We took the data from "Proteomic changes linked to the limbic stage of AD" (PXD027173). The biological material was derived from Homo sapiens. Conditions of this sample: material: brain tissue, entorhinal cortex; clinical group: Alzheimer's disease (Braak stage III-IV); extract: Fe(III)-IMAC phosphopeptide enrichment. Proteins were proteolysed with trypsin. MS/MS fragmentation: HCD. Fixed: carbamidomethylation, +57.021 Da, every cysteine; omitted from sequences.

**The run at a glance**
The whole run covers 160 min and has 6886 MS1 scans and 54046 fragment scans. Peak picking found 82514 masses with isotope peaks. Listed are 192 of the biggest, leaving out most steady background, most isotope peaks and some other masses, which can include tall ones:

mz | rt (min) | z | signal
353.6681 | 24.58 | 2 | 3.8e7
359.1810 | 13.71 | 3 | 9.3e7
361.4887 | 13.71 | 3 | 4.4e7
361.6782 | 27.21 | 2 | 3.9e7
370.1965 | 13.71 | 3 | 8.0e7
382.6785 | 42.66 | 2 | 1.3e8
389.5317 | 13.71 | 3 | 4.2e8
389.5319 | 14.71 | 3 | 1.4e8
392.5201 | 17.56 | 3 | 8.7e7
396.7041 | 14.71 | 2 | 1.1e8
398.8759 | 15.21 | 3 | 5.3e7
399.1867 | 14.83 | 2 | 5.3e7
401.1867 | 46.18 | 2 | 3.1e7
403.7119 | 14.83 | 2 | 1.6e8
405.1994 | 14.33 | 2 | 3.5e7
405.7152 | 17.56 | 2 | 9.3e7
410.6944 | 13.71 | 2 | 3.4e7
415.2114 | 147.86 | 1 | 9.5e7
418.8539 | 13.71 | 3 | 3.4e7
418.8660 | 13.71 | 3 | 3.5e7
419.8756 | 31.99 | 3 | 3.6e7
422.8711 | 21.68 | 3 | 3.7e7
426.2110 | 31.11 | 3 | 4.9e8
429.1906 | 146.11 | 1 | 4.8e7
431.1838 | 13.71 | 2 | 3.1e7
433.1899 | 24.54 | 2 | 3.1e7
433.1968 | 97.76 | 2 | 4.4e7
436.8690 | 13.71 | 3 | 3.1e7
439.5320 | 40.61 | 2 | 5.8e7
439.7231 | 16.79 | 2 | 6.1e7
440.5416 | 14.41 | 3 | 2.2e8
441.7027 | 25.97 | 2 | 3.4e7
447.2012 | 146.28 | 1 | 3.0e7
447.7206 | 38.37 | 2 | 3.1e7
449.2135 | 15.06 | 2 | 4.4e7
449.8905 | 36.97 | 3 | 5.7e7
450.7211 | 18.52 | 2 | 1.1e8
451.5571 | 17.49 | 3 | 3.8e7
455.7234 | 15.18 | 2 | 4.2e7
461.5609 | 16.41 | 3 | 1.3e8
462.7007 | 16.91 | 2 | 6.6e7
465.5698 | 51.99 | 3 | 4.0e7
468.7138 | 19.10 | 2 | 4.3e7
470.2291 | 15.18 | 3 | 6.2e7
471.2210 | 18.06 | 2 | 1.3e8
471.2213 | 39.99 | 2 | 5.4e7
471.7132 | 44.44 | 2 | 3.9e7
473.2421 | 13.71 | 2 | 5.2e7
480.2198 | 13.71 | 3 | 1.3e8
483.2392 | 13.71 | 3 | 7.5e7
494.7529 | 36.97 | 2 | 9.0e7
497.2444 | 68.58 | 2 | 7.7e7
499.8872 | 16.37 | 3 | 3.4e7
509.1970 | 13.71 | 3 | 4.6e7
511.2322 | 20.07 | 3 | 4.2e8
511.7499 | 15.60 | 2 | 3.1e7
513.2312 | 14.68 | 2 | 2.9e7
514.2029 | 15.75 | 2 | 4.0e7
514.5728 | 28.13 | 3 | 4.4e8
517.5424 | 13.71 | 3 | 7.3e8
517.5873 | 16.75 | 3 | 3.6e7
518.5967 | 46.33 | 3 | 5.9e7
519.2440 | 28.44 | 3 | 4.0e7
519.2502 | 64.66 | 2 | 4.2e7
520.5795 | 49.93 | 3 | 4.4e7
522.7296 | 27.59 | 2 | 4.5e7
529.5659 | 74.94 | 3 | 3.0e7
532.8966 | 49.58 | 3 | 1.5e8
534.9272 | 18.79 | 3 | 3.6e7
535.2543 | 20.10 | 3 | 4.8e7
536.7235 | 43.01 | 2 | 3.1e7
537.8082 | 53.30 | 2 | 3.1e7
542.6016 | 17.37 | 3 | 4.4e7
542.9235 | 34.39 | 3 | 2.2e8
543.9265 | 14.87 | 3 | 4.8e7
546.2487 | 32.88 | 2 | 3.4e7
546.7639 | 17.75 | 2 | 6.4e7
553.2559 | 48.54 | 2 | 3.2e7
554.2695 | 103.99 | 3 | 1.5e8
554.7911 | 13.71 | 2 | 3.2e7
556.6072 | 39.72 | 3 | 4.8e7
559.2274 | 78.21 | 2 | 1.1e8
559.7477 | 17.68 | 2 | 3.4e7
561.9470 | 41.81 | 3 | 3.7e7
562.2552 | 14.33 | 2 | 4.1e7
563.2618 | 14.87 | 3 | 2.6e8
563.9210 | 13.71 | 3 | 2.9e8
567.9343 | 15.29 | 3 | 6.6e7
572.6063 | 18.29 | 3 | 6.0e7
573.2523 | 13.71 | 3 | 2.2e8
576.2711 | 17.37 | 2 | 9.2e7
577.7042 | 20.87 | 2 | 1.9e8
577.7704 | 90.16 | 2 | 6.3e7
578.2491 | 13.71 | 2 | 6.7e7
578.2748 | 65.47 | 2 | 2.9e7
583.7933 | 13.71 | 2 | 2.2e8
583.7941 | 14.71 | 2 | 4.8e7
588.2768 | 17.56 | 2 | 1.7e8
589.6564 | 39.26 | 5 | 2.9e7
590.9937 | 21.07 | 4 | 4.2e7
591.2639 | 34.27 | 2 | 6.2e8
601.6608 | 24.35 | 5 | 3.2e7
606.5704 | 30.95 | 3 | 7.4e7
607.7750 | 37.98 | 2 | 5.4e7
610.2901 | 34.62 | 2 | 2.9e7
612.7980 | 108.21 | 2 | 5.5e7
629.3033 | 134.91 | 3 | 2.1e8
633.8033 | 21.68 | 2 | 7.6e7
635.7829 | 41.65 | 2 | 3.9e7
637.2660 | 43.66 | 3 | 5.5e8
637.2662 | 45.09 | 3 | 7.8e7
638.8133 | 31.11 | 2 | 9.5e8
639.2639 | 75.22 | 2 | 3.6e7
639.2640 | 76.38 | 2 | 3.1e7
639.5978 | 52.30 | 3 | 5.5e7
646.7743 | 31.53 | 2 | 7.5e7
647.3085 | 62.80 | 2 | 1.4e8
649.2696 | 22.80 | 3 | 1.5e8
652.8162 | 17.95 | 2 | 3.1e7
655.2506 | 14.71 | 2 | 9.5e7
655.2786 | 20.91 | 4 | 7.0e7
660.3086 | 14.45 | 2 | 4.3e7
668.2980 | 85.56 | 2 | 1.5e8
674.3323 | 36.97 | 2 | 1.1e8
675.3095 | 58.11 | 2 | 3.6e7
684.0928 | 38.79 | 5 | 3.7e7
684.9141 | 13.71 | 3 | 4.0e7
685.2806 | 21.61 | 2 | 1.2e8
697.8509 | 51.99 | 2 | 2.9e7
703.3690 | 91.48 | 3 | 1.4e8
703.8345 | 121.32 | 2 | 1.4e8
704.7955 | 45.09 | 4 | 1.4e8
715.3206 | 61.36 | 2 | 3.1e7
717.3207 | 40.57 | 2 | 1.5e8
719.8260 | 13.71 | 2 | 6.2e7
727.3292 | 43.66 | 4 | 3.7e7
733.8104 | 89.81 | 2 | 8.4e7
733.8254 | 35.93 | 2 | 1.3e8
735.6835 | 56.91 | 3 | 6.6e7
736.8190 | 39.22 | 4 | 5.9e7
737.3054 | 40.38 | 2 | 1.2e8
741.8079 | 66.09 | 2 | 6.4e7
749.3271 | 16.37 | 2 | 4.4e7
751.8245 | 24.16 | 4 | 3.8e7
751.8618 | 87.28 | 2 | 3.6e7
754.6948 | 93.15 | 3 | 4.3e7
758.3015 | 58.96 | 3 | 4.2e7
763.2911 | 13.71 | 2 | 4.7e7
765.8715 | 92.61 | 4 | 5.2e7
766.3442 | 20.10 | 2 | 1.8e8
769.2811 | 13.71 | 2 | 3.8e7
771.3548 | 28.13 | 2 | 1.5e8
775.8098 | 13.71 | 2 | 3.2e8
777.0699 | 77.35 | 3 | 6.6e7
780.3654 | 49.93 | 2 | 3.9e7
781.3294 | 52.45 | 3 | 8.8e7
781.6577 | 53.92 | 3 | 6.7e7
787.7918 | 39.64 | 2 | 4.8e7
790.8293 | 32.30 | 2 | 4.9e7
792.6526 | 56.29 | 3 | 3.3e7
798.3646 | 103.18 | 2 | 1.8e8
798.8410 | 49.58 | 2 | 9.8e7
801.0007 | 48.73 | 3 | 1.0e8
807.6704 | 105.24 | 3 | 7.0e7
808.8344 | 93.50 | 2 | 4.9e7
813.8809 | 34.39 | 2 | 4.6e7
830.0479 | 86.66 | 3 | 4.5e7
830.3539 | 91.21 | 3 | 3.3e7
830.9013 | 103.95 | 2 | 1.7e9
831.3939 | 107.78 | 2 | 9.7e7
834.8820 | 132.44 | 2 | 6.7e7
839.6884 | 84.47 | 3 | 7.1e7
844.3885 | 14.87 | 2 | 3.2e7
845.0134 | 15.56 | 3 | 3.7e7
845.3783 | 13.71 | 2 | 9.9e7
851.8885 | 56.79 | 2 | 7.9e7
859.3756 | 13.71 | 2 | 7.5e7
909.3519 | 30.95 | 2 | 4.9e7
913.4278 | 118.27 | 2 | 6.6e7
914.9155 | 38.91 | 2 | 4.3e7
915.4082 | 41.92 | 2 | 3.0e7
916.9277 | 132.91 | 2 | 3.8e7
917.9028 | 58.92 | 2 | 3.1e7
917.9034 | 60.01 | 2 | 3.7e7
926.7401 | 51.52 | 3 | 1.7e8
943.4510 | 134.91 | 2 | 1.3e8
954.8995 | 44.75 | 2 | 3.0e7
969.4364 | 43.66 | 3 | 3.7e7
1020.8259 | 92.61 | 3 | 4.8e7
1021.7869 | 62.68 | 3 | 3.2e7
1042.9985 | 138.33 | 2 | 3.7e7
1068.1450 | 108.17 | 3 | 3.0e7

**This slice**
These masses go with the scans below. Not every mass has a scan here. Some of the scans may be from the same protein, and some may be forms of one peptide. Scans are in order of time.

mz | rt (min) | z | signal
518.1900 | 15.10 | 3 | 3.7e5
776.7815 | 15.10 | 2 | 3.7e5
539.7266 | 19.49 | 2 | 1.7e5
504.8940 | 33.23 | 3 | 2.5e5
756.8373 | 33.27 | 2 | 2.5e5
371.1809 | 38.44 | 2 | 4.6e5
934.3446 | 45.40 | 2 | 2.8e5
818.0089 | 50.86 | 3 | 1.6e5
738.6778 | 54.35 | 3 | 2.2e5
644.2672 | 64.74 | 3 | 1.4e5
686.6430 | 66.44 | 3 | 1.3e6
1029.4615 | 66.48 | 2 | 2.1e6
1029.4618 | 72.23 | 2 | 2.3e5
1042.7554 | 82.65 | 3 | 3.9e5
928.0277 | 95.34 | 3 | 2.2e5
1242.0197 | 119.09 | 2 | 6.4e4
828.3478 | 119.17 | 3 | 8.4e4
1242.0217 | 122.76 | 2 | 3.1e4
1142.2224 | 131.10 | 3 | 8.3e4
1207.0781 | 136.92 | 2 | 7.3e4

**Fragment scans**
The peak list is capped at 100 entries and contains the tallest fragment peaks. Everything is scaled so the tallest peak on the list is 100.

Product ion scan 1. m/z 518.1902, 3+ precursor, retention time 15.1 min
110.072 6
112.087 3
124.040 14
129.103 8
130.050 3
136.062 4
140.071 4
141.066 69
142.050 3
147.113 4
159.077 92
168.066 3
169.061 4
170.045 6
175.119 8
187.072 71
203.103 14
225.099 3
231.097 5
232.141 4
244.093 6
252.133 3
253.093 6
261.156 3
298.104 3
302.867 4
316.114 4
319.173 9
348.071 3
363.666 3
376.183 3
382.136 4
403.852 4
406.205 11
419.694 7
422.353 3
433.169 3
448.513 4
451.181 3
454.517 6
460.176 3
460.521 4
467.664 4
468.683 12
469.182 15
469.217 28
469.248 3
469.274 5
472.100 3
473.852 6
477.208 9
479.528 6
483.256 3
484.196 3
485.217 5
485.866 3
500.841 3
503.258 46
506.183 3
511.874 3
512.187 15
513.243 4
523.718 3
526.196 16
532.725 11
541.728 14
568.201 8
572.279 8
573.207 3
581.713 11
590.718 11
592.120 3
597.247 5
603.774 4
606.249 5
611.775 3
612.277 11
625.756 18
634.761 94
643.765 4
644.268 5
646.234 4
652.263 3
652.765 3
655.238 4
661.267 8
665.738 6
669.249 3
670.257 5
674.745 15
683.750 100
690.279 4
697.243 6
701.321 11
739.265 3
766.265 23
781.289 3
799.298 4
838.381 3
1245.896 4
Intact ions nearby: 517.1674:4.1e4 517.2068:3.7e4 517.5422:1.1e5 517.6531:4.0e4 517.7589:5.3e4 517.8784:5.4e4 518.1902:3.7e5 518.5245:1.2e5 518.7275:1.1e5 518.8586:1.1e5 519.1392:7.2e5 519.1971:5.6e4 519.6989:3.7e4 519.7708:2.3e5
Likeliest peptide: GEGEEDHES[Phospho]PSSGR (0.99)
Source protein: E3 ubiquitin-protein ligase RNF146 (RNF146, Q9NTX7)
Identified fragments: 110.072 is imm(H) | 112.087 is imm(R-NH3) | 159.077 is a2+ | 169.061 is b2-H2O+ | 175.119 is y1+ | 187.072 is b2+ | 225.099 is int DH-CO | 232.141 is y2+ | 244.093 is b3+ | 252.133 is y5++ | 253.093 is int DH | 298.104 is int EGE-H2O | 316.114 is int EGE | 319.173 is y3+ | 382.136 is int EDH | 406.205 is y4+ | 419.694 is y8-H3PO4++ | 468.683 is y8++ | 469.182 is y8++ 13C | 477.208 is y9-H3PO4++ | 503.258 is y5+ | 512.187 is precursor-H2O+++ | 526.196 is y9++ | 541.728 is y10-H3PO4++ | 572.279 is y6-H3PO4+ | 581.713 is y10-H2O++ | 590.718 is y10++ | 606.249 is y11-H3PO4++ | 634.761 is y12-H3PO4++ | 646.234 is y11-H2O++ | 655.238 is y11++ | 670.257 is y6+ | 674.745 is y12-H2O++ | 683.750 is y12++ | 701.321 is y7-H3PO4+ | 739.265 is y13-H2O++ | 781.289 is y7-H2O+ | 799.298 is y7+ | 838.381 is y8-H3PO4+

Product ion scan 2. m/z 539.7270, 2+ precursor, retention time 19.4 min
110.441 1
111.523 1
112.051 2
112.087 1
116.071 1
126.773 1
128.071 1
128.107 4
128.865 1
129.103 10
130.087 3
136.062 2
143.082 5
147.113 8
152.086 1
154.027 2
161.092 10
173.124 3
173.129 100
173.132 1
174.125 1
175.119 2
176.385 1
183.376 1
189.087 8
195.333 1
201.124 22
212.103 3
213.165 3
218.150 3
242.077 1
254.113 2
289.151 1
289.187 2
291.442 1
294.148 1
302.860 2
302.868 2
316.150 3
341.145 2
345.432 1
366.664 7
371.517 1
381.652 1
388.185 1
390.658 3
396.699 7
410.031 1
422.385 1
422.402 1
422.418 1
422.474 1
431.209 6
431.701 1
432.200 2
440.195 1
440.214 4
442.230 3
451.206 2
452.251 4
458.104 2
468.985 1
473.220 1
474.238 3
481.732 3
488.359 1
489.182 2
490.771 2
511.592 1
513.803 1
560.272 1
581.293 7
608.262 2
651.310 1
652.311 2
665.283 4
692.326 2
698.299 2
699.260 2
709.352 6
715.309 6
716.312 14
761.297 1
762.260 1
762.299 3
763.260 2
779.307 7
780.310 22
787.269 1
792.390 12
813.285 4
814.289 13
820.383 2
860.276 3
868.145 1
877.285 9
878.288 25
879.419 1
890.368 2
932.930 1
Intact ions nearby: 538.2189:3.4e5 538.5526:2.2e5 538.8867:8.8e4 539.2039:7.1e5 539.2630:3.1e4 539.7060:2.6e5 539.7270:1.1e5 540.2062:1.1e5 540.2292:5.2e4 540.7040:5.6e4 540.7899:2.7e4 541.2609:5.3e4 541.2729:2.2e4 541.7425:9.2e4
Likeliest peptide: TST[Phospho]QEYAAK (0.99)
Source protein: Calcium/calmodulin-dependent protein kinase type II subunit gamma (CAMK2G, Q13555)
Identified fragments: 129.103 is y1-H2O+ | 130.087 is y1-NH3+ | 147.113 is y1+ | 161.092 is a2+ | 189.087 is b2+ | 201.124 is y2-NH3+ | 218.150 is y2+ | 289.187 is y3+ | 396.699 is y7-H3PO4++ | 440.214 is y8-H3PO4++ | 452.251 is y4+ | 581.293 is y5+ | 692.326 is y6-NH3+ | 709.352 is y6+ | 792.390 is y7-H3PO4+ | 879.419 is y8-H3PO4+ | 890.368 is y7+

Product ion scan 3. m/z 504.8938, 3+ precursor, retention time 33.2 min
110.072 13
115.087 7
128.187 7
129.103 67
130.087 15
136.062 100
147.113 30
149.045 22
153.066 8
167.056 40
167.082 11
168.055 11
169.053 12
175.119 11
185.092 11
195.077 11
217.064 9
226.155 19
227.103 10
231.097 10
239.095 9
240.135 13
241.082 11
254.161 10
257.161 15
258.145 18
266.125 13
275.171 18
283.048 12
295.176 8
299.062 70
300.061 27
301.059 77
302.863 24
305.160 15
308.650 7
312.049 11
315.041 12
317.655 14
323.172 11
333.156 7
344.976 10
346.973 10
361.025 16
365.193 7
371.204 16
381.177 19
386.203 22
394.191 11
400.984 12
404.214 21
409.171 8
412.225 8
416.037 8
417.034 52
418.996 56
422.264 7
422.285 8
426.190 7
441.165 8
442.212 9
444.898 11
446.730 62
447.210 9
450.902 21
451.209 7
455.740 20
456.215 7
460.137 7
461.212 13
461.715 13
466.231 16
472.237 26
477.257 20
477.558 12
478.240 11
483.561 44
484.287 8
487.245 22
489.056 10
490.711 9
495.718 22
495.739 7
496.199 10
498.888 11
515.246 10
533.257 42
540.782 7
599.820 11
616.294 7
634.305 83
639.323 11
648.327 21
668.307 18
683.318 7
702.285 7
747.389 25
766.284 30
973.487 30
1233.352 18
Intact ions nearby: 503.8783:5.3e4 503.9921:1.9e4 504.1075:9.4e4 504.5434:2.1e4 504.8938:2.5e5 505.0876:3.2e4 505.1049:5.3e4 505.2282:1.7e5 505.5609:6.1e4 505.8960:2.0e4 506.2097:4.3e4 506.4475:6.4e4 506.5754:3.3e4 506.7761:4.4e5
Likeliest peptide: M[Oxidation]S[Phospho]PKPELTEEQK (0.99)
Source protein: Centrin-2 (CETN2, P41208)
Identified fragments: 129.103 is y1-H2O+ | 130.087 is y1-NH3+ | 147.113 is y1+ | 217.064 is b2-H3PO4+ | 257.161 is y2-H2O+ | 258.145 is y2-NH3+ | 275.171 is y2+ | 308.650 is y5-H2O++ | 315.041 is b2+ | 317.655 is y5++ | 365.193 is y6-H2O++ | 386.203 is y3-H2O+ | 404.214 is y3+ | 442.212 is b4-H3PO4+ | 472.237 is precursor-H3PO4+++ | 478.240 is y8-H2O++ | 483.561 is precursor-CH4SO+++ | 487.245 is y8++ | 490.711 is b8++ | 498.888 is precursor-H2O+++ | 515.246 is y4-H2O+ | 533.257 is y4+ | 599.820 is y10++ | 616.294 is y5-H2O+ | 634.305 is y5+ | 668.307 is b6-H3PO4+ | 683.318 is y11++ | 702.285 is b6-CH4SO+ | 747.389 is y6+ | 766.284 is b6+ | 973.487 is y8+

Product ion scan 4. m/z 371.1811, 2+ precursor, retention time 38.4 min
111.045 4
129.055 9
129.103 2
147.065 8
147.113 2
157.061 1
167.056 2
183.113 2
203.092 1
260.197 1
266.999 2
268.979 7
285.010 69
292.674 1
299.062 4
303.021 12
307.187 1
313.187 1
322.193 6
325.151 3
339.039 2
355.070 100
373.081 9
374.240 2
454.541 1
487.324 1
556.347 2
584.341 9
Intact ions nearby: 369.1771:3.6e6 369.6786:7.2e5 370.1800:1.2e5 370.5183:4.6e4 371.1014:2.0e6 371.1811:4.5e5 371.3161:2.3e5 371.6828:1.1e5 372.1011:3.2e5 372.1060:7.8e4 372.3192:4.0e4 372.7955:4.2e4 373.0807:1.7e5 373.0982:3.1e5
Likeliest peptide: SS[Phospho]GGLLK (0.50); else S[Phospho]SGGLLK (0.40)
Positional isomers that this scan does not fully resolve.
Source protein: Isoform 2 of Potassium channel subfamily K member 17 (KCNK17, Q96T54-4)
Identified fragments under the best match: 129.103 is y1-H2O+ | 147.113 is y1+ | 157.061 is b2-H3PO4+ | 260.197 is y2+ | 322.193 is precursor-H3PO4++ | 487.324 is y5+ | 556.347 is y6-H3PO4+

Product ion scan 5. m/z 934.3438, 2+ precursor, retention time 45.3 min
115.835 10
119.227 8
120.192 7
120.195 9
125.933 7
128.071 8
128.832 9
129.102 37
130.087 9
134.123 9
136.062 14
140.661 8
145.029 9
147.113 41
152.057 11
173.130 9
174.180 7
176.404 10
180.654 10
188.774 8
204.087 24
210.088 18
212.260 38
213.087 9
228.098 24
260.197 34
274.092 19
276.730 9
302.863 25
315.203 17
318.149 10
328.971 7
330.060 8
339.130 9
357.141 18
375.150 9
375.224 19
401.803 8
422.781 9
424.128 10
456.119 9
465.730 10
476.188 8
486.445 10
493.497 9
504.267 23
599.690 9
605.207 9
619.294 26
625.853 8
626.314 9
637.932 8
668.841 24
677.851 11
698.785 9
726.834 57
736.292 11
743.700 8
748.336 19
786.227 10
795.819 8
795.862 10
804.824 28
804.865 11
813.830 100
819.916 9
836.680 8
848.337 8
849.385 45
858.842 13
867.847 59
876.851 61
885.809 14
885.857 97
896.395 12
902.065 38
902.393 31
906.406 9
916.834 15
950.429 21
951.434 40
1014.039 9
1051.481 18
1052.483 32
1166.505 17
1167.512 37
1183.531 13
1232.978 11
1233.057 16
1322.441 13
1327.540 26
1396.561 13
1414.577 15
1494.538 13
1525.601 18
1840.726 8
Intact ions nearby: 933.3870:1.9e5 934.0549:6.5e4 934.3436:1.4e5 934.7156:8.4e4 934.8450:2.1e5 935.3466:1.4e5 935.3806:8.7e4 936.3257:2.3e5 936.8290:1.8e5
Likeliest peptide: GSTES[Phospho]CN[Deamidated]TTTEDEDLK (0.90)
Source protein: Calcium/calmodulin-dependent protein kinase type II subunit gamma (CAMK2G, Q13555)
Identified fragments: 129.102 is y1-H2O+ | 130.087 is y1-NH3+ | 147.113 is y1+ | 228.098 is b3-H2O+ | 260.197 is y2+ | 357.141 is b4-H2O+ | 375.150 is b4+ | 375.224 is y3+ | 504.267 is y4+ | 619.294 is y5+ | 748.336 is y6+ | 849.385 is y7+ | 950.429 is y8+ | 1051.481 is y9+ | 1166.505 is y10+

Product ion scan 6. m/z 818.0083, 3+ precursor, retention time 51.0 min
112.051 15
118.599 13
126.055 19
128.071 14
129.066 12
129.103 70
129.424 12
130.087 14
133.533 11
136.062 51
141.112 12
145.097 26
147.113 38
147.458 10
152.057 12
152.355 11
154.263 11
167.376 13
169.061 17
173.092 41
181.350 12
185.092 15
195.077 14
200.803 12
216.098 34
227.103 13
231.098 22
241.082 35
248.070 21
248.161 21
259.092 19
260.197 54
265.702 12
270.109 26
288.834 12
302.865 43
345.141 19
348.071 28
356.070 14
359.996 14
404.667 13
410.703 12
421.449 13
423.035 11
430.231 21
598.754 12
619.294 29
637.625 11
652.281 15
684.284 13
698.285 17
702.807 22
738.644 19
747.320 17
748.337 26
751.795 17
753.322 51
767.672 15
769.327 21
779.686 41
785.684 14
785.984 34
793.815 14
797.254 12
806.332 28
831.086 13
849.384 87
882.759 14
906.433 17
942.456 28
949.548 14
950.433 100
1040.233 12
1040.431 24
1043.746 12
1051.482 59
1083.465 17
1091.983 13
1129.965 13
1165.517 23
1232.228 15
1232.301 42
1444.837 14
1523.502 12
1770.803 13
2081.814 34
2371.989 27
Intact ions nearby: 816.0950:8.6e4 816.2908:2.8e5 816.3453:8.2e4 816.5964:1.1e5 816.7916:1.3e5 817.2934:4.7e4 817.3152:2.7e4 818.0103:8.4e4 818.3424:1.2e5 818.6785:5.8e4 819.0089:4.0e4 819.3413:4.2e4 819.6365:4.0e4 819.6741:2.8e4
Relative to scan 5, the neutral mass is about 584.33 Da heavier. Recurring here: scan 5's y1+, y2+, y5+, y6+, y7+, y8+ and y9+.
Likeliest peptide: ATDGIKGS[Phospho]TESCNTTTEDEDLK (0.80); else ATDGIKGST[Phospho]ESCNTTTEDEDLK (0.15)
Positional isomers that this scan does not fully resolve.
Source protein: Calcium/calmodulin-dependent protein kinase type II subunit gamma (CAMK2G, Q13555)
Identified fragments under the best match: 129.103 is y1-H2O+ | 130.087 is y1-NH3+ | 145.097 is a2+ | 147.113 is y1+ | 173.092 is b2+ | 260.197 is y2+ | 270.109 is b3-H2O+ | 345.141 is b4+ | 619.294 is y5+ | 652.281 is b13-H3PO4++ | 698.285 is y12-NH3++ | 702.807 is b14-H3PO4++ | 748.337 is y6+ | 751.795 is b14++ | 849.384 is y7+ | 942.456 is b10-H3PO4+ | 950.433 is y8+ | 1040.431 is b10+ | 1051.482 is y9+ | 1165.517 is y10+

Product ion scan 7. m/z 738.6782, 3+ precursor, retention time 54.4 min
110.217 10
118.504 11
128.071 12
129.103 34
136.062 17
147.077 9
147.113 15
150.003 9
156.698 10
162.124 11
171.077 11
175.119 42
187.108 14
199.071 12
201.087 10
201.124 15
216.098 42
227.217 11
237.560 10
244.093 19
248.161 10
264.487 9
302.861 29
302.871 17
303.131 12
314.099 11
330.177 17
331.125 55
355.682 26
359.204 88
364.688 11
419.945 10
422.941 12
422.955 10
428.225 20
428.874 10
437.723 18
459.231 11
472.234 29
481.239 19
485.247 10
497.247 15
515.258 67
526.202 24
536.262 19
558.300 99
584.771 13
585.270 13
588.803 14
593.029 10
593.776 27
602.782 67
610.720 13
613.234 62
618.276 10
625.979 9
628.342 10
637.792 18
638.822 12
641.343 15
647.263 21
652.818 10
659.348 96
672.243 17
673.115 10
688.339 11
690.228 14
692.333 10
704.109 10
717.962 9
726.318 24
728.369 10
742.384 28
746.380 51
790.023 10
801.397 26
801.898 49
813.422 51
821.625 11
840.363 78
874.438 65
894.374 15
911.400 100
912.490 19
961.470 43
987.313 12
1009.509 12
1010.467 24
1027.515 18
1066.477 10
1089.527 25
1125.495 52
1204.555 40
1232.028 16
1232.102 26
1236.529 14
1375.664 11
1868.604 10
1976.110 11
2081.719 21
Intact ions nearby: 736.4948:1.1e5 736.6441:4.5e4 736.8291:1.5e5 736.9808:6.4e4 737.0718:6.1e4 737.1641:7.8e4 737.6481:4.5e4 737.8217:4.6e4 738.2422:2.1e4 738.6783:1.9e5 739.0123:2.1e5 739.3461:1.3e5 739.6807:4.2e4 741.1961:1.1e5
Likeliest peptide: RQSSVTSQSQDVANLSS[Phospho]PSR (0.95)
Source protein: Isoform WA of Plasma membrane calcium-transporting ATPase 2 (ATP2B2, Q01814-2) (or a close relative)
Identified fragments: 175.119 is y1+ | 187.108 is int SV | 201.124 is int VT | 216.098 is int QS | 244.093 is int QD | 303.131 is int QSS | 330.177 is b6++ | 331.125 is int SQD | 359.204 is y3+ | 364.688 is b7-H2O++ | 428.225 is y4-H3PO4+ | 437.723 is b8++ | 459.231 is b4+ | 472.234 is b9-H2O++ | 481.239 is b9++ | 515.258 is y5-H3PO4+ | 526.202 is y4+ | 536.262 is b10-H2O++ | 558.300 is b5+ | 593.776 is b11-H2O++ | 602.782 is b11++ | 613.234 is y5+ | 618.276 is y11-H2O++ | 628.342 is y6-H3PO4+ | 641.343 is b6-H2O+ | 659.348 is b6+ | 726.318 is y6+ | 728.369 is b7-H2O+ | 742.384 is y7-H3PO4+ | 746.380 is b7+ | 801.397 is b15++ | 801.898 is b15++ 13C | 813.422 is y8-H3PO4+ | 840.363 is y7+ | 874.438 is b8+ | 894.374 is y8-NH3+ | 911.400 is y8+ | 912.490 is y9-H3PO4+ | 961.470 is b9+ | 1010.467 is y9+ | 1027.515 is y10-H3PO4+ | 1089.527 is b10+ | 1125.495 is y10+ | 1204.555 is b11+ | 1236.529 is y11-NH3+

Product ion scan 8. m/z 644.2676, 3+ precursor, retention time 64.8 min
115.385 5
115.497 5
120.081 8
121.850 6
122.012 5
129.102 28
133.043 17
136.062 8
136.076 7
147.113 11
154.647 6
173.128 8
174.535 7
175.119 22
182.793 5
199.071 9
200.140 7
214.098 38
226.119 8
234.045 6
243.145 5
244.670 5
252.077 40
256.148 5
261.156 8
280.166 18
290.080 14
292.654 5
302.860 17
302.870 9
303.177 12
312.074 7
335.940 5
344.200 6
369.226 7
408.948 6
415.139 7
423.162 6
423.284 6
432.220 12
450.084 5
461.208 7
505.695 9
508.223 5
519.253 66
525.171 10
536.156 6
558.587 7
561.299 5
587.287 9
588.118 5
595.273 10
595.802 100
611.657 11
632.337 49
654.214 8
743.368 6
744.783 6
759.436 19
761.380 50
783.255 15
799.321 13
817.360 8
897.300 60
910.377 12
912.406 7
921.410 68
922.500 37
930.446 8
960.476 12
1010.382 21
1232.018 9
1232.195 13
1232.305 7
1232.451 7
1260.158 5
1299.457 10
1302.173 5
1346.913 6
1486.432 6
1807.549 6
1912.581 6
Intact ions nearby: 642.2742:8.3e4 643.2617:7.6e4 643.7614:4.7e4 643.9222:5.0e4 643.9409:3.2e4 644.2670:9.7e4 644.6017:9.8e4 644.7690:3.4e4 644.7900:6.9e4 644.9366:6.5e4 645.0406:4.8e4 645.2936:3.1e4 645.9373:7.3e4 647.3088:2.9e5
Likeliest peptide: KNS[Phospho]DEENICELSEQR (0.99)
Source protein: Thrombospondin type-1 domain-containing protein 1 (THSD1, Q9NS62)
Identified fragments: 133.043 is imm(C(cam)) | 175.119 is y1+ | 214.098 is b4-H3PO4++ | 226.119 is b2-NH3+ | 243.145 is b2+ | 290.080 is int CE | 303.177 is y2+ | 432.220 is y3+ | 461.208 is y7++ | 505.695 is b8++ | 519.253 is y4+ | 525.171 is b4+ | 632.337 is y5+ | 654.214 is b5+ | 743.368 is y6-H2O+ | 761.380 is y6+ | 783.255 is b6+ | 799.321 is b7-H3PO4+ | 897.300 is b7+ | 912.406 is b8-H3PO4+ | 921.410 is y7+ | 1010.382 is b8+ | 1299.457 is b10+

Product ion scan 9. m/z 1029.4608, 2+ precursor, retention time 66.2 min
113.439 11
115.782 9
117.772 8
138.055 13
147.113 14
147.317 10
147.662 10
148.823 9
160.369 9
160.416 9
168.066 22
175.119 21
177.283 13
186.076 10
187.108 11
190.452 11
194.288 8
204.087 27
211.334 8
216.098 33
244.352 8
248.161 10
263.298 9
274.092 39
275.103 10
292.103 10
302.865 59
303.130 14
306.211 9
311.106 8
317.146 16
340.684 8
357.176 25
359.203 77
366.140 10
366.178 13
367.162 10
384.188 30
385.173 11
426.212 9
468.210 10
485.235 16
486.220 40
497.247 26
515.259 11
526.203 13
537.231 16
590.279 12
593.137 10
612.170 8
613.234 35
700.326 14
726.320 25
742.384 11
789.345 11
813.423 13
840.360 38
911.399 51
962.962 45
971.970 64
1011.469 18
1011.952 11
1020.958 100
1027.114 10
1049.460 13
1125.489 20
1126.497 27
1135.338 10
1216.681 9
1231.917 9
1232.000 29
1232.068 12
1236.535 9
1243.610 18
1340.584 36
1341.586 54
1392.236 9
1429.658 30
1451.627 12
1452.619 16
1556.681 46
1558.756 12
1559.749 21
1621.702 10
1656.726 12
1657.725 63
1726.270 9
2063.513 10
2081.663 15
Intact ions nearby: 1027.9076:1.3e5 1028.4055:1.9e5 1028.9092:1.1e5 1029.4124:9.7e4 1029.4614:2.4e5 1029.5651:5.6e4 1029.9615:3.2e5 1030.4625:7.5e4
Relative to scan 7, the neutral mass is about 156.11 Da lighter. Shared peaks include that scan's y1+, y3+, y4+, y5+, y6+, y7+, y8+ and y10+. Moved by the same mass: that scan's b4+ to 303.130 (b3+ here), b7+ to 590.279 (b6+ here).
Likeliest peptide: QSSVTSQSQDVANLSS[Phospho]PSR (0.98)
Source protein: Isoform WA of Plasma membrane calcium-transporting ATPase 2 (ATP2B2, Q01814-2) (or a close relative)
Identified fragments: 175.119 is y1+ | 216.098 is b2+ | 303.130 is b3+ | 317.146 is int TSQ | 359.203 is y3+ | 384.188 is b4-H2O+ | 385.173 is b4-NH3+ | 485.235 is b5-H2O+ | 486.220 is b5-NH3+ | 515.259 is y5-H3PO4+ | 526.203 is y4+ | 590.279 is b6+ | 613.234 is y5+ | 700.326 is b7-H2O+ | 726.320 is y6+ | 742.384 is y7-H3PO4+ | 813.423 is y8-H3PO4+ | 840.360 is y7+ | 911.399 is y8+ | 1125.489 is y10+ | 1126.497 is y10+ 13C | 1236.535 is y11-NH3+ | 1340.584 is y12+ | 1341.586 is y12+ 13C | 1451.627 is y13-NH3+ | 1452.619 is y13-NH3+ 13C | 1558.756 is y15-H3PO4+ | 1559.749 is y15-H3PO4+ 13C | 1656.726 is y15+

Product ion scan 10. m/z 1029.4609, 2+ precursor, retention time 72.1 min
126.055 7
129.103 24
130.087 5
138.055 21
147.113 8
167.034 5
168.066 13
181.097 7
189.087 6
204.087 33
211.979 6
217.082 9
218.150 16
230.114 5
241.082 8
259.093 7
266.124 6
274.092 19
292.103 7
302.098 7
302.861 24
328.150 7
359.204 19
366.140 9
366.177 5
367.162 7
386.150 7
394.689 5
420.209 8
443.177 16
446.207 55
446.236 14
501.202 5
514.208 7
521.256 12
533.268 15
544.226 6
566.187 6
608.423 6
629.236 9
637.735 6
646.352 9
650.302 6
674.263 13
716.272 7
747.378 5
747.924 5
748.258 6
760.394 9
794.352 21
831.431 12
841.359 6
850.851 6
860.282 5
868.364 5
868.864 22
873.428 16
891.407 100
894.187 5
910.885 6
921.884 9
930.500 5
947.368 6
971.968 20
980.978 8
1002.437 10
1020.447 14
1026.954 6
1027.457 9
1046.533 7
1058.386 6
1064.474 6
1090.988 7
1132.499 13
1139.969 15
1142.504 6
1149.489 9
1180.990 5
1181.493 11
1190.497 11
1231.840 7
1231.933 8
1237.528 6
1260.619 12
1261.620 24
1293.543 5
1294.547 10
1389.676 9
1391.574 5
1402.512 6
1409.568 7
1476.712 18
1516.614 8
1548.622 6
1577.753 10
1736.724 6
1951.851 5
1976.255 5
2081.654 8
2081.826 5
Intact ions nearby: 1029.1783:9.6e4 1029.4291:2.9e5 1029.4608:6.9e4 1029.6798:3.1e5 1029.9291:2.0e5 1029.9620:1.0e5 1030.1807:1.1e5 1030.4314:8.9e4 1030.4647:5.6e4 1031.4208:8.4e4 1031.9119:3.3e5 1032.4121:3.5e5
Likeliest peptide: QSSVT[Phospho]SQSQDVANLSSPSR (0.35); else QSS[Phospho]VTSQSQDVANLSSPSR (0.30); else QS[Phospho]SVTSQSQDVANLSSPSR (0.20)
Positional isomers that this scan does not fully resolve.
Source protein: Isoform WA of Plasma membrane calcium-transporting ATPase 2 (ATP2B2, Q01814-2) (or a close relative)
Identified fragments under the best match: 359.204 is y3+ | 446.236 is y4+ | 533.268 is y5+ | 566.187 is b5-NH3+ | 646.352 is y6+ | 760.394 is y7+ | 831.431 is y8+ | 930.500 is y9+ | 1020.447 is precursor-H2O++ | 1260.619 is y12+

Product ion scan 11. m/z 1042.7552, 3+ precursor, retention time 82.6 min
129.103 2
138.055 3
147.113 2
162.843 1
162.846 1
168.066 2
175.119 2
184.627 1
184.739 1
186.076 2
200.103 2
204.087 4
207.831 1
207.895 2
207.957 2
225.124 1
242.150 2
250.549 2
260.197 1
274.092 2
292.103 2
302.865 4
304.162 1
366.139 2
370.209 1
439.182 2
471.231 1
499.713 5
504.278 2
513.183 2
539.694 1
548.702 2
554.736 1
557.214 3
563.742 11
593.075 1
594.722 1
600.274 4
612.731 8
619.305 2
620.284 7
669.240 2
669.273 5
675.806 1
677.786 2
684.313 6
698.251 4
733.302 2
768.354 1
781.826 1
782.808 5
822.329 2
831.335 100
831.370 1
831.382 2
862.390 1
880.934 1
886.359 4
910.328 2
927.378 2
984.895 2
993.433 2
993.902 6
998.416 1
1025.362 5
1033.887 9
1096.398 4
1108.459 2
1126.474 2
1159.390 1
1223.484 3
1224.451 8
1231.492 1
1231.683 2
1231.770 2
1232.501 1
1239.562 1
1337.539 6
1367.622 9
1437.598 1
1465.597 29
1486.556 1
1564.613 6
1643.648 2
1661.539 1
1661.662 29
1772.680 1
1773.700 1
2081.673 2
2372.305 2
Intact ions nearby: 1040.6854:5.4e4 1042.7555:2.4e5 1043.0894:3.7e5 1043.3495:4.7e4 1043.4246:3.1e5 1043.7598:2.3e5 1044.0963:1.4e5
Likeliest peptide: TSRGS[Phospho]EPDDAQLQPPEDDDMNEDTVER (0.50); else TS[Phospho]RGSEPDDAQLQPPEDDDMNEDTVER (0.40); else T[Phospho]SRGSEPDDAQLQPPEDDDMNEDTVER (0.10)
Positional isomers that this scan does not fully resolve.
Source protein: RELT-like protein 2 (RELL2, Q8NC24)
Identified fragments under the best match: 175.119 is y1+ | 200.103 is int AQ | 242.150 is int QL | 304.162 is y2+ | 370.209 is int QLQ | 439.182 is int PPED | 471.231 is b5-H3PO4+ | 499.713 is b10-H3PO4++ | 504.278 is y4+ | 513.183 is b9++ | 539.694 is b10-H2O++ | 548.702 is b10++ | 554.736 is y9++ | 563.742 is b11-H3PO4++ | 600.274 is b6-H3PO4+ | 612.731 is b11++ | 619.305 is y5+ | 620.284 is b12-H3PO4++ | 669.240 is int PPEDDD | 669.273 is b12++ | 684.313 is b13-H3PO4++ | 698.251 is b6+ | 733.302 is b13++ | 781.826 is b14++ | 782.808 is y13++ | 822.329 is y14-H2O++ | 831.335 is y14++ | 862.390 is y7+ | 886.359 is b16-NH3++ | 910.328 is b8+ | 927.378 is b9-H3PO4+ | 993.433 is y8+ | 998.416 is b10-H3PO4+ | 1025.362 is b9+ | 1096.398 is b10+ | 1108.459 is y9+ | 1126.474 is b11-H3PO4+ | 1223.484 is y10+ | 1224.451 is b11+ | 1239.562 is b12-H3PO4+ | 1337.539 is b12+ | 1367.622 is b13-H3PO4+ | 1437.598 is a13+ | 1465.597 is b13+ | 1564.613 is y13+ | 1643.648 is y14-H2O+ | 1661.662 is y14+ | 1772.680 is y15-NH3+

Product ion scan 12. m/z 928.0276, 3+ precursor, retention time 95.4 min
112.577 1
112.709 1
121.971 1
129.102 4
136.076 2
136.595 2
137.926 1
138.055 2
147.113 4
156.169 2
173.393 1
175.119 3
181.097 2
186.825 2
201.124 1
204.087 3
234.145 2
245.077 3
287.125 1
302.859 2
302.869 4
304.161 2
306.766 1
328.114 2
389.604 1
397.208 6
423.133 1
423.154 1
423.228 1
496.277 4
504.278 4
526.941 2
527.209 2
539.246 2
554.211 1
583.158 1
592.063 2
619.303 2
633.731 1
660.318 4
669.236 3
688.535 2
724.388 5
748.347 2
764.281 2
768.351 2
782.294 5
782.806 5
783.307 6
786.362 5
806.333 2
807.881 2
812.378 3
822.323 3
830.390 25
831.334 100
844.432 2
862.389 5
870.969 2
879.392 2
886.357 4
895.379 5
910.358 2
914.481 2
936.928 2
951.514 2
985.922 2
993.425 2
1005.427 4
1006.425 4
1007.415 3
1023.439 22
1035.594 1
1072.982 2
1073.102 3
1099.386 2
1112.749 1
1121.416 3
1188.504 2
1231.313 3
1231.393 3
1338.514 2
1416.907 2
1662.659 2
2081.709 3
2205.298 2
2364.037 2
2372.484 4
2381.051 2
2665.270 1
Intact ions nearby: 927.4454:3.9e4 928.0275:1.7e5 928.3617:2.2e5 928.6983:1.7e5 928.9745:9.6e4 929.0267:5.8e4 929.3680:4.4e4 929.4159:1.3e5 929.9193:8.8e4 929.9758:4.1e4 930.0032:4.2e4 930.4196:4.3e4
Likeliest peptide: GS[Phospho]EPDDAQLQPPEDDDMNEDTVER (0.99)
Source protein: RELT-like protein 2 (RELL2, Q8NC24)
Identified fragments: 175.119 is y1+ | 201.124 is int TV | 245.077 is int ED | 304.161 is y2+ | 328.114 is int PDD | 504.278 is y4+ | 527.209 is int PDDAQ | 554.211 is int PPEDD | 619.303 is y5+ | 669.236 is int PPEDDD | 748.347 is y6+ | 782.294 is b8-H3PO4+ | 782.806 is y13++ | 783.307 is y13++ 13C | 822.323 is y14-H2O++ | 831.334 is y14++ | 862.389 is y7+ | 886.357 is y15-H2O++ | 993.425 is y8+ | 1007.415 is y17-NH3++ | 1023.439 is b10-H3PO4+ | 1121.416 is b10+ | 1338.514 is y11+

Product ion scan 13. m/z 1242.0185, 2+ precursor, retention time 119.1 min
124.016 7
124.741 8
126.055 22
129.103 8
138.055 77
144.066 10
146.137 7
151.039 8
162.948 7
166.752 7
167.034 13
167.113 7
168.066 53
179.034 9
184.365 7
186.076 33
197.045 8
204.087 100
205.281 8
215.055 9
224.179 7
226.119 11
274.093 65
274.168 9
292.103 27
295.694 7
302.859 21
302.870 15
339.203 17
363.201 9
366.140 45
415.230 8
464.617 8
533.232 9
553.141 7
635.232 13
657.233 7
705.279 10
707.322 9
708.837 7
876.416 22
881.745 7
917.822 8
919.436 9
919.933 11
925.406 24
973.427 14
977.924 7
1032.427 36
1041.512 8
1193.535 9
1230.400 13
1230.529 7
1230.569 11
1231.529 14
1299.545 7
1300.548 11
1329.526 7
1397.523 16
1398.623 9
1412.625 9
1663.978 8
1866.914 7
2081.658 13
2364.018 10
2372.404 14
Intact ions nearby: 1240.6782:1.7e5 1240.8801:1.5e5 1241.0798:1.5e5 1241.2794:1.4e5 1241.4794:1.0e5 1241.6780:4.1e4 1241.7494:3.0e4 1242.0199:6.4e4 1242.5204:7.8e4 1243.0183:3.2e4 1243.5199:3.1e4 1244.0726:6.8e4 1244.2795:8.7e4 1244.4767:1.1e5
Likeliest peptide: [Gln->pyro-Glu]-QSYGESPQLLS[Phospho]PTPTEGDQDDR (0.85)
Source protein: Isoform 3 of Actin-binding LIM protein 2 (ABLIM2, Q6H8Q1-3) (or a close relative)
Identified fragments: 533.232 is y4+ | 635.232 is b6+ | 705.279 is y6+ | 919.436 is y17-H3PO4++ | 919.933 is y17-H3PO4++ 13C | 973.427 is b9+ | 1032.427 is y9+ | 1230.529 is y11+ | 1299.545 is y12-H3PO4+ | 1300.548 is y12-H3PO4+ 13C | 1397.523 is y12+ | 1412.625 is y13-H3PO4+

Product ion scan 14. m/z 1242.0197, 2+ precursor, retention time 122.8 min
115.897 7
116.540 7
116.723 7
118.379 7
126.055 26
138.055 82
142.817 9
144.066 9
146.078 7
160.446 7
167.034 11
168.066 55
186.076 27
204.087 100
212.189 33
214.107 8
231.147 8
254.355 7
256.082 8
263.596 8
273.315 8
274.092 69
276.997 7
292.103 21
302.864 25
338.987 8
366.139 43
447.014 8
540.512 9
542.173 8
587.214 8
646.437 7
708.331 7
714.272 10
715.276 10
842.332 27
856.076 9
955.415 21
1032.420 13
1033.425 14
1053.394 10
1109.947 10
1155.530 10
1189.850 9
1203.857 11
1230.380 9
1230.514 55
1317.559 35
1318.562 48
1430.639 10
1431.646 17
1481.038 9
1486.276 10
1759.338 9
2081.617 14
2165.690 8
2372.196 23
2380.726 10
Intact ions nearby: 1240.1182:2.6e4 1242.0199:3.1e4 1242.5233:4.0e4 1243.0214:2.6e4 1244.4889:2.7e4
Likeliest peptide: [Gln->pyro-Glu]-QSYGES[Phospho]PQLLSPTPTEGDQDDR (0.80); else [Gln->pyro-Glu]-QS[Phospho]YGESPQLLSPTPTEGDQDDR (0.05)
Positional isomers that this scan does not fully resolve.
Source protein: Isoform 3 of Actin-binding LIM protein 2 (ABLIM2, Q6H8Q1-3) (or a close relative)
Identified fragments under the best match: 714.272 is b7-H3PO4+ | 842.332 is b8-H3PO4+ | 955.415 is b9-H3PO4+ | 1032.420 is y9+ | 1033.425 is y9+ 13C | 1053.394 is b9+ | 1155.530 is b11-H3PO4+ | 1230.514 is y11+ | 1317.559 is y12+ | 1318.562 is y12+ 13C | 1430.639 is y13+

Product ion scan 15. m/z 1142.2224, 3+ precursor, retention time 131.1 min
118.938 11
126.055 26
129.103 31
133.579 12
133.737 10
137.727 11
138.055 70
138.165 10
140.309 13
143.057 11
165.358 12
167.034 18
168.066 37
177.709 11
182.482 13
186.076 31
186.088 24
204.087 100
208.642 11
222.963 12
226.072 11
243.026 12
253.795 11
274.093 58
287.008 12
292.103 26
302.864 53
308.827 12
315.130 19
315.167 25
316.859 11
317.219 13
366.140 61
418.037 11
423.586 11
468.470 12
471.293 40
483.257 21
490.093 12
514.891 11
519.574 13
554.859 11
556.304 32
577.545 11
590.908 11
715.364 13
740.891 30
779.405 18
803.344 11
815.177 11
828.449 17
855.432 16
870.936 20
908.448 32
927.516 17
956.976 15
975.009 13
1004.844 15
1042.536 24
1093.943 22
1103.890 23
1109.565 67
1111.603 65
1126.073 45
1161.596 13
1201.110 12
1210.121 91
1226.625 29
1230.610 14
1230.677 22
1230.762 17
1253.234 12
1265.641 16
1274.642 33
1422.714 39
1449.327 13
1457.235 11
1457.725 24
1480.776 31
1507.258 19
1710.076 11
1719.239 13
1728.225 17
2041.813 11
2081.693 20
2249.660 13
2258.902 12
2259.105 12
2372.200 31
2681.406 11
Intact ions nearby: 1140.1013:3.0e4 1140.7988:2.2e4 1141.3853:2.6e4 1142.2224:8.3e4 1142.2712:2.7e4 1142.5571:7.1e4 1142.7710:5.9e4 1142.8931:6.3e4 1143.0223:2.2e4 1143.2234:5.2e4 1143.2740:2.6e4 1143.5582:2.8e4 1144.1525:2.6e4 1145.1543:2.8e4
Likeliest peptide: NSLVS[Phospho]PAQEPAPLQTAMEPQTTVVHNATDGIK (0.90)
Source protein: Calcium/calmodulin-dependent protein kinase type II subunit gamma (CAMK2G, Q13555)
Identified fragments: 129.103 is y1-H2O+ | 315.167 is b3+ | 317.219 is y3+ | 483.257 is b5-H3PO4+ | 740.891 is y14++ | 779.405 is b8-H3PO4+ | 855.432 is y8+ | 870.936 is y16++ | 908.448 is b9-H3PO4+ | 956.976 is y18++ | 1109.565 is precursor-H3PO4+++ | 1126.073 is y21++ | 1161.596 is y22++ | 1201.110 is y23-H2O++ | 1210.121 is y23++ | 1265.641 is y24-H2O++ | 1274.642 is y24++ | 1422.714 is y27++ | 1457.235 is y28-H3PO4++ | 1457.725 is y28-H3PO4++ 13C | 1480.776 is y14+

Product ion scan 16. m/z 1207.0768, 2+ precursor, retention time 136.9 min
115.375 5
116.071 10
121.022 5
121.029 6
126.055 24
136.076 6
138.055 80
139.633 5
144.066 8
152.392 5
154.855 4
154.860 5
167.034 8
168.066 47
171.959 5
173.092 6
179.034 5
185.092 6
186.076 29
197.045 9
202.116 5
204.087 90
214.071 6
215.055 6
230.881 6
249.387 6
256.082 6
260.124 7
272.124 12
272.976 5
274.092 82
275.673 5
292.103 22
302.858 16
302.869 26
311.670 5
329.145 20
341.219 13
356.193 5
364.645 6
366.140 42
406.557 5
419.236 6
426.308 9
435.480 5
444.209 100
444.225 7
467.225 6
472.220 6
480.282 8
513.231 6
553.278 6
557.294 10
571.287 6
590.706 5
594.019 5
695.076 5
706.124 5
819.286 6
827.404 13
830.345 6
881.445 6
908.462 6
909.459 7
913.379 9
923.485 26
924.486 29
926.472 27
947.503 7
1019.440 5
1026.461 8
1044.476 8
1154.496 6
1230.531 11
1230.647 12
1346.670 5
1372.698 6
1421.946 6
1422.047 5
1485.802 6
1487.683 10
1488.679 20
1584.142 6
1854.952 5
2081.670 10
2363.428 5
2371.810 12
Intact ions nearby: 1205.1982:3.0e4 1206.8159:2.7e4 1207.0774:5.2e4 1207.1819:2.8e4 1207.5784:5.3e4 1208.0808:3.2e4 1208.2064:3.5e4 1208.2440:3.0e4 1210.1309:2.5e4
Likeliest peptide: EVGWVQQVPNATT[Phospho]PPATLPSSGP (0.70); else EVGWVQQVPNAT[Phospho]TPPATLPSSGP (0.20)
Positional isomers that this scan does not fully resolve.
Source protein: Cytoglobin (CYGB, Q8WWM9)
Identified fragments under the best match: 116.071 is y1+ | 173.092 is y2+ | 260.124 is y3+ | 272.124 is int PSS | 329.145 is y4-H2O+ | 356.193 is int VQQ | 444.209 is y5+ | 444.225 is a4+ | 472.220 is b4+ | 480.282 is int PPATL | 553.278 is b5-H2O+ | 557.294 is y6+ | 571.287 is b5+ | 827.404 is b7+ | 908.462 is b8-H2O+ | 909.459 is b8-H2O+ 13C | 923.485 is y10+ | 924.486 is y10+ 13C | 926.472 is b8+ | 1487.683 is y15+

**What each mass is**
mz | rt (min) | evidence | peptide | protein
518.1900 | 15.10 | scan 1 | GEGEEDHES[Phospho]PSSGR | RNF146
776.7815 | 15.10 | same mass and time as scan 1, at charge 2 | GEGEEDHES[Phospho]PSSGR | RNF146
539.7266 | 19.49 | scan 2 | TST[Phospho]QEYAAK | CAMK2G
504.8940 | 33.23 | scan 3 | M[Oxidation]S[Phospho]PKPELTEEQK | CETN2
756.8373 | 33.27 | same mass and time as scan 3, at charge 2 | M[Oxidation]S[Phospho]PKPELTEEQK | CETN2
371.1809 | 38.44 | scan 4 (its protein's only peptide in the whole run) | SS[Phospho]GGLLK (site uncertain) | KCNK17 (rests on one peptide)
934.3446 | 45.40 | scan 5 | GSTES[Phospho]CN[Deamidated]TTTEDEDLK | CAMK2G
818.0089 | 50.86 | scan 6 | ATDGIKGS[Phospho]TESCNTTTEDEDLK (site uncertain) | CAMK2G
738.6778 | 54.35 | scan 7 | RQSSVTSQSQDVANLSS[Phospho]PSR | ATP2B2 (or a close relative)
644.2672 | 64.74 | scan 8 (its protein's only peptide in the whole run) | KNS[Phospho]DEENICELSEQR | THSD1 (rests on one peptide)
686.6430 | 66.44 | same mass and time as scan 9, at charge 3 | QSSVTSQSQDVANLSS[Phospho]PSR | ATP2B2 (or a close relative)
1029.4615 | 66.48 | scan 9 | QSSVTSQSQDVANLSS[Phospho]PSR | ATP2B2 (or a close relative)
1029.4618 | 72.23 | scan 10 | QSSVT[Phospho]SQSQDVANLSSPSR (site uncertain) | ATP2B2 (or a close relative)
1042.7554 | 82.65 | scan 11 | TSRGS[Phospho]EPDDAQLQPPEDDDMNEDTVER (site uncertain) | RELL2
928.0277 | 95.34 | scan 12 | GS[Phospho]EPDDAQLQPPEDDDMNEDTVER | RELL2
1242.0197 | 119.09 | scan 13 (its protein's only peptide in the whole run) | [Gln->pyro-Glu]-QSYGESPQLLS[Phospho]PTPTEGDQDDR | ABLIM2 (or a close relative) (rests on one peptide)
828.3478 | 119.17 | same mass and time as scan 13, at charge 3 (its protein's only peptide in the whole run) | [Gln->pyro-Glu]-QSYGESPQLLS[Phospho]PTPTEGDQDDR | ABLIM2 (or a close relative) (rests on one peptide)
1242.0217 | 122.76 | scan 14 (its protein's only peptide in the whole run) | [Gln->pyro-Glu]-QSYGES[Phospho]PQLLSPTPTEGDQDDR (site uncertain) | ABLIM2 (or a close relative) (rests on one peptide)
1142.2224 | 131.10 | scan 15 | NSLVS[Phospho]PAQEPAPLQTAMEPQTTVVHNATDGIK | CAMK2G
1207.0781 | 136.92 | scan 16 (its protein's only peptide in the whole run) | EVGWVQQVPNATT[Phospho]PPATLPSSGP (site uncertain) | CYGB (rests on one peptide)

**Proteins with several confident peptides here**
- Scans 2, 5, 6 and 15: 4 peptides of Calcium/calmodulin-dependent protein kinase type II subunit gamma (CAMK2G, Q13555). These scans cover residues 35-43 and 348-395 of its 558 residues.
- Scans 7, 9 and 10: 2 peptides of Isoform WA of Plasma membrane calcium-transporting ATPase 2 (ATP2B2, Q01814-2). These scans cover residues 1159-1178 of its 1199 residues. Each could also come from a close relative.
- Scans 11 and 12: 2 peptides of RELT-like protein 2 (RELL2, Q8NC24). These scans cover residues 48-74 of its 303 residues.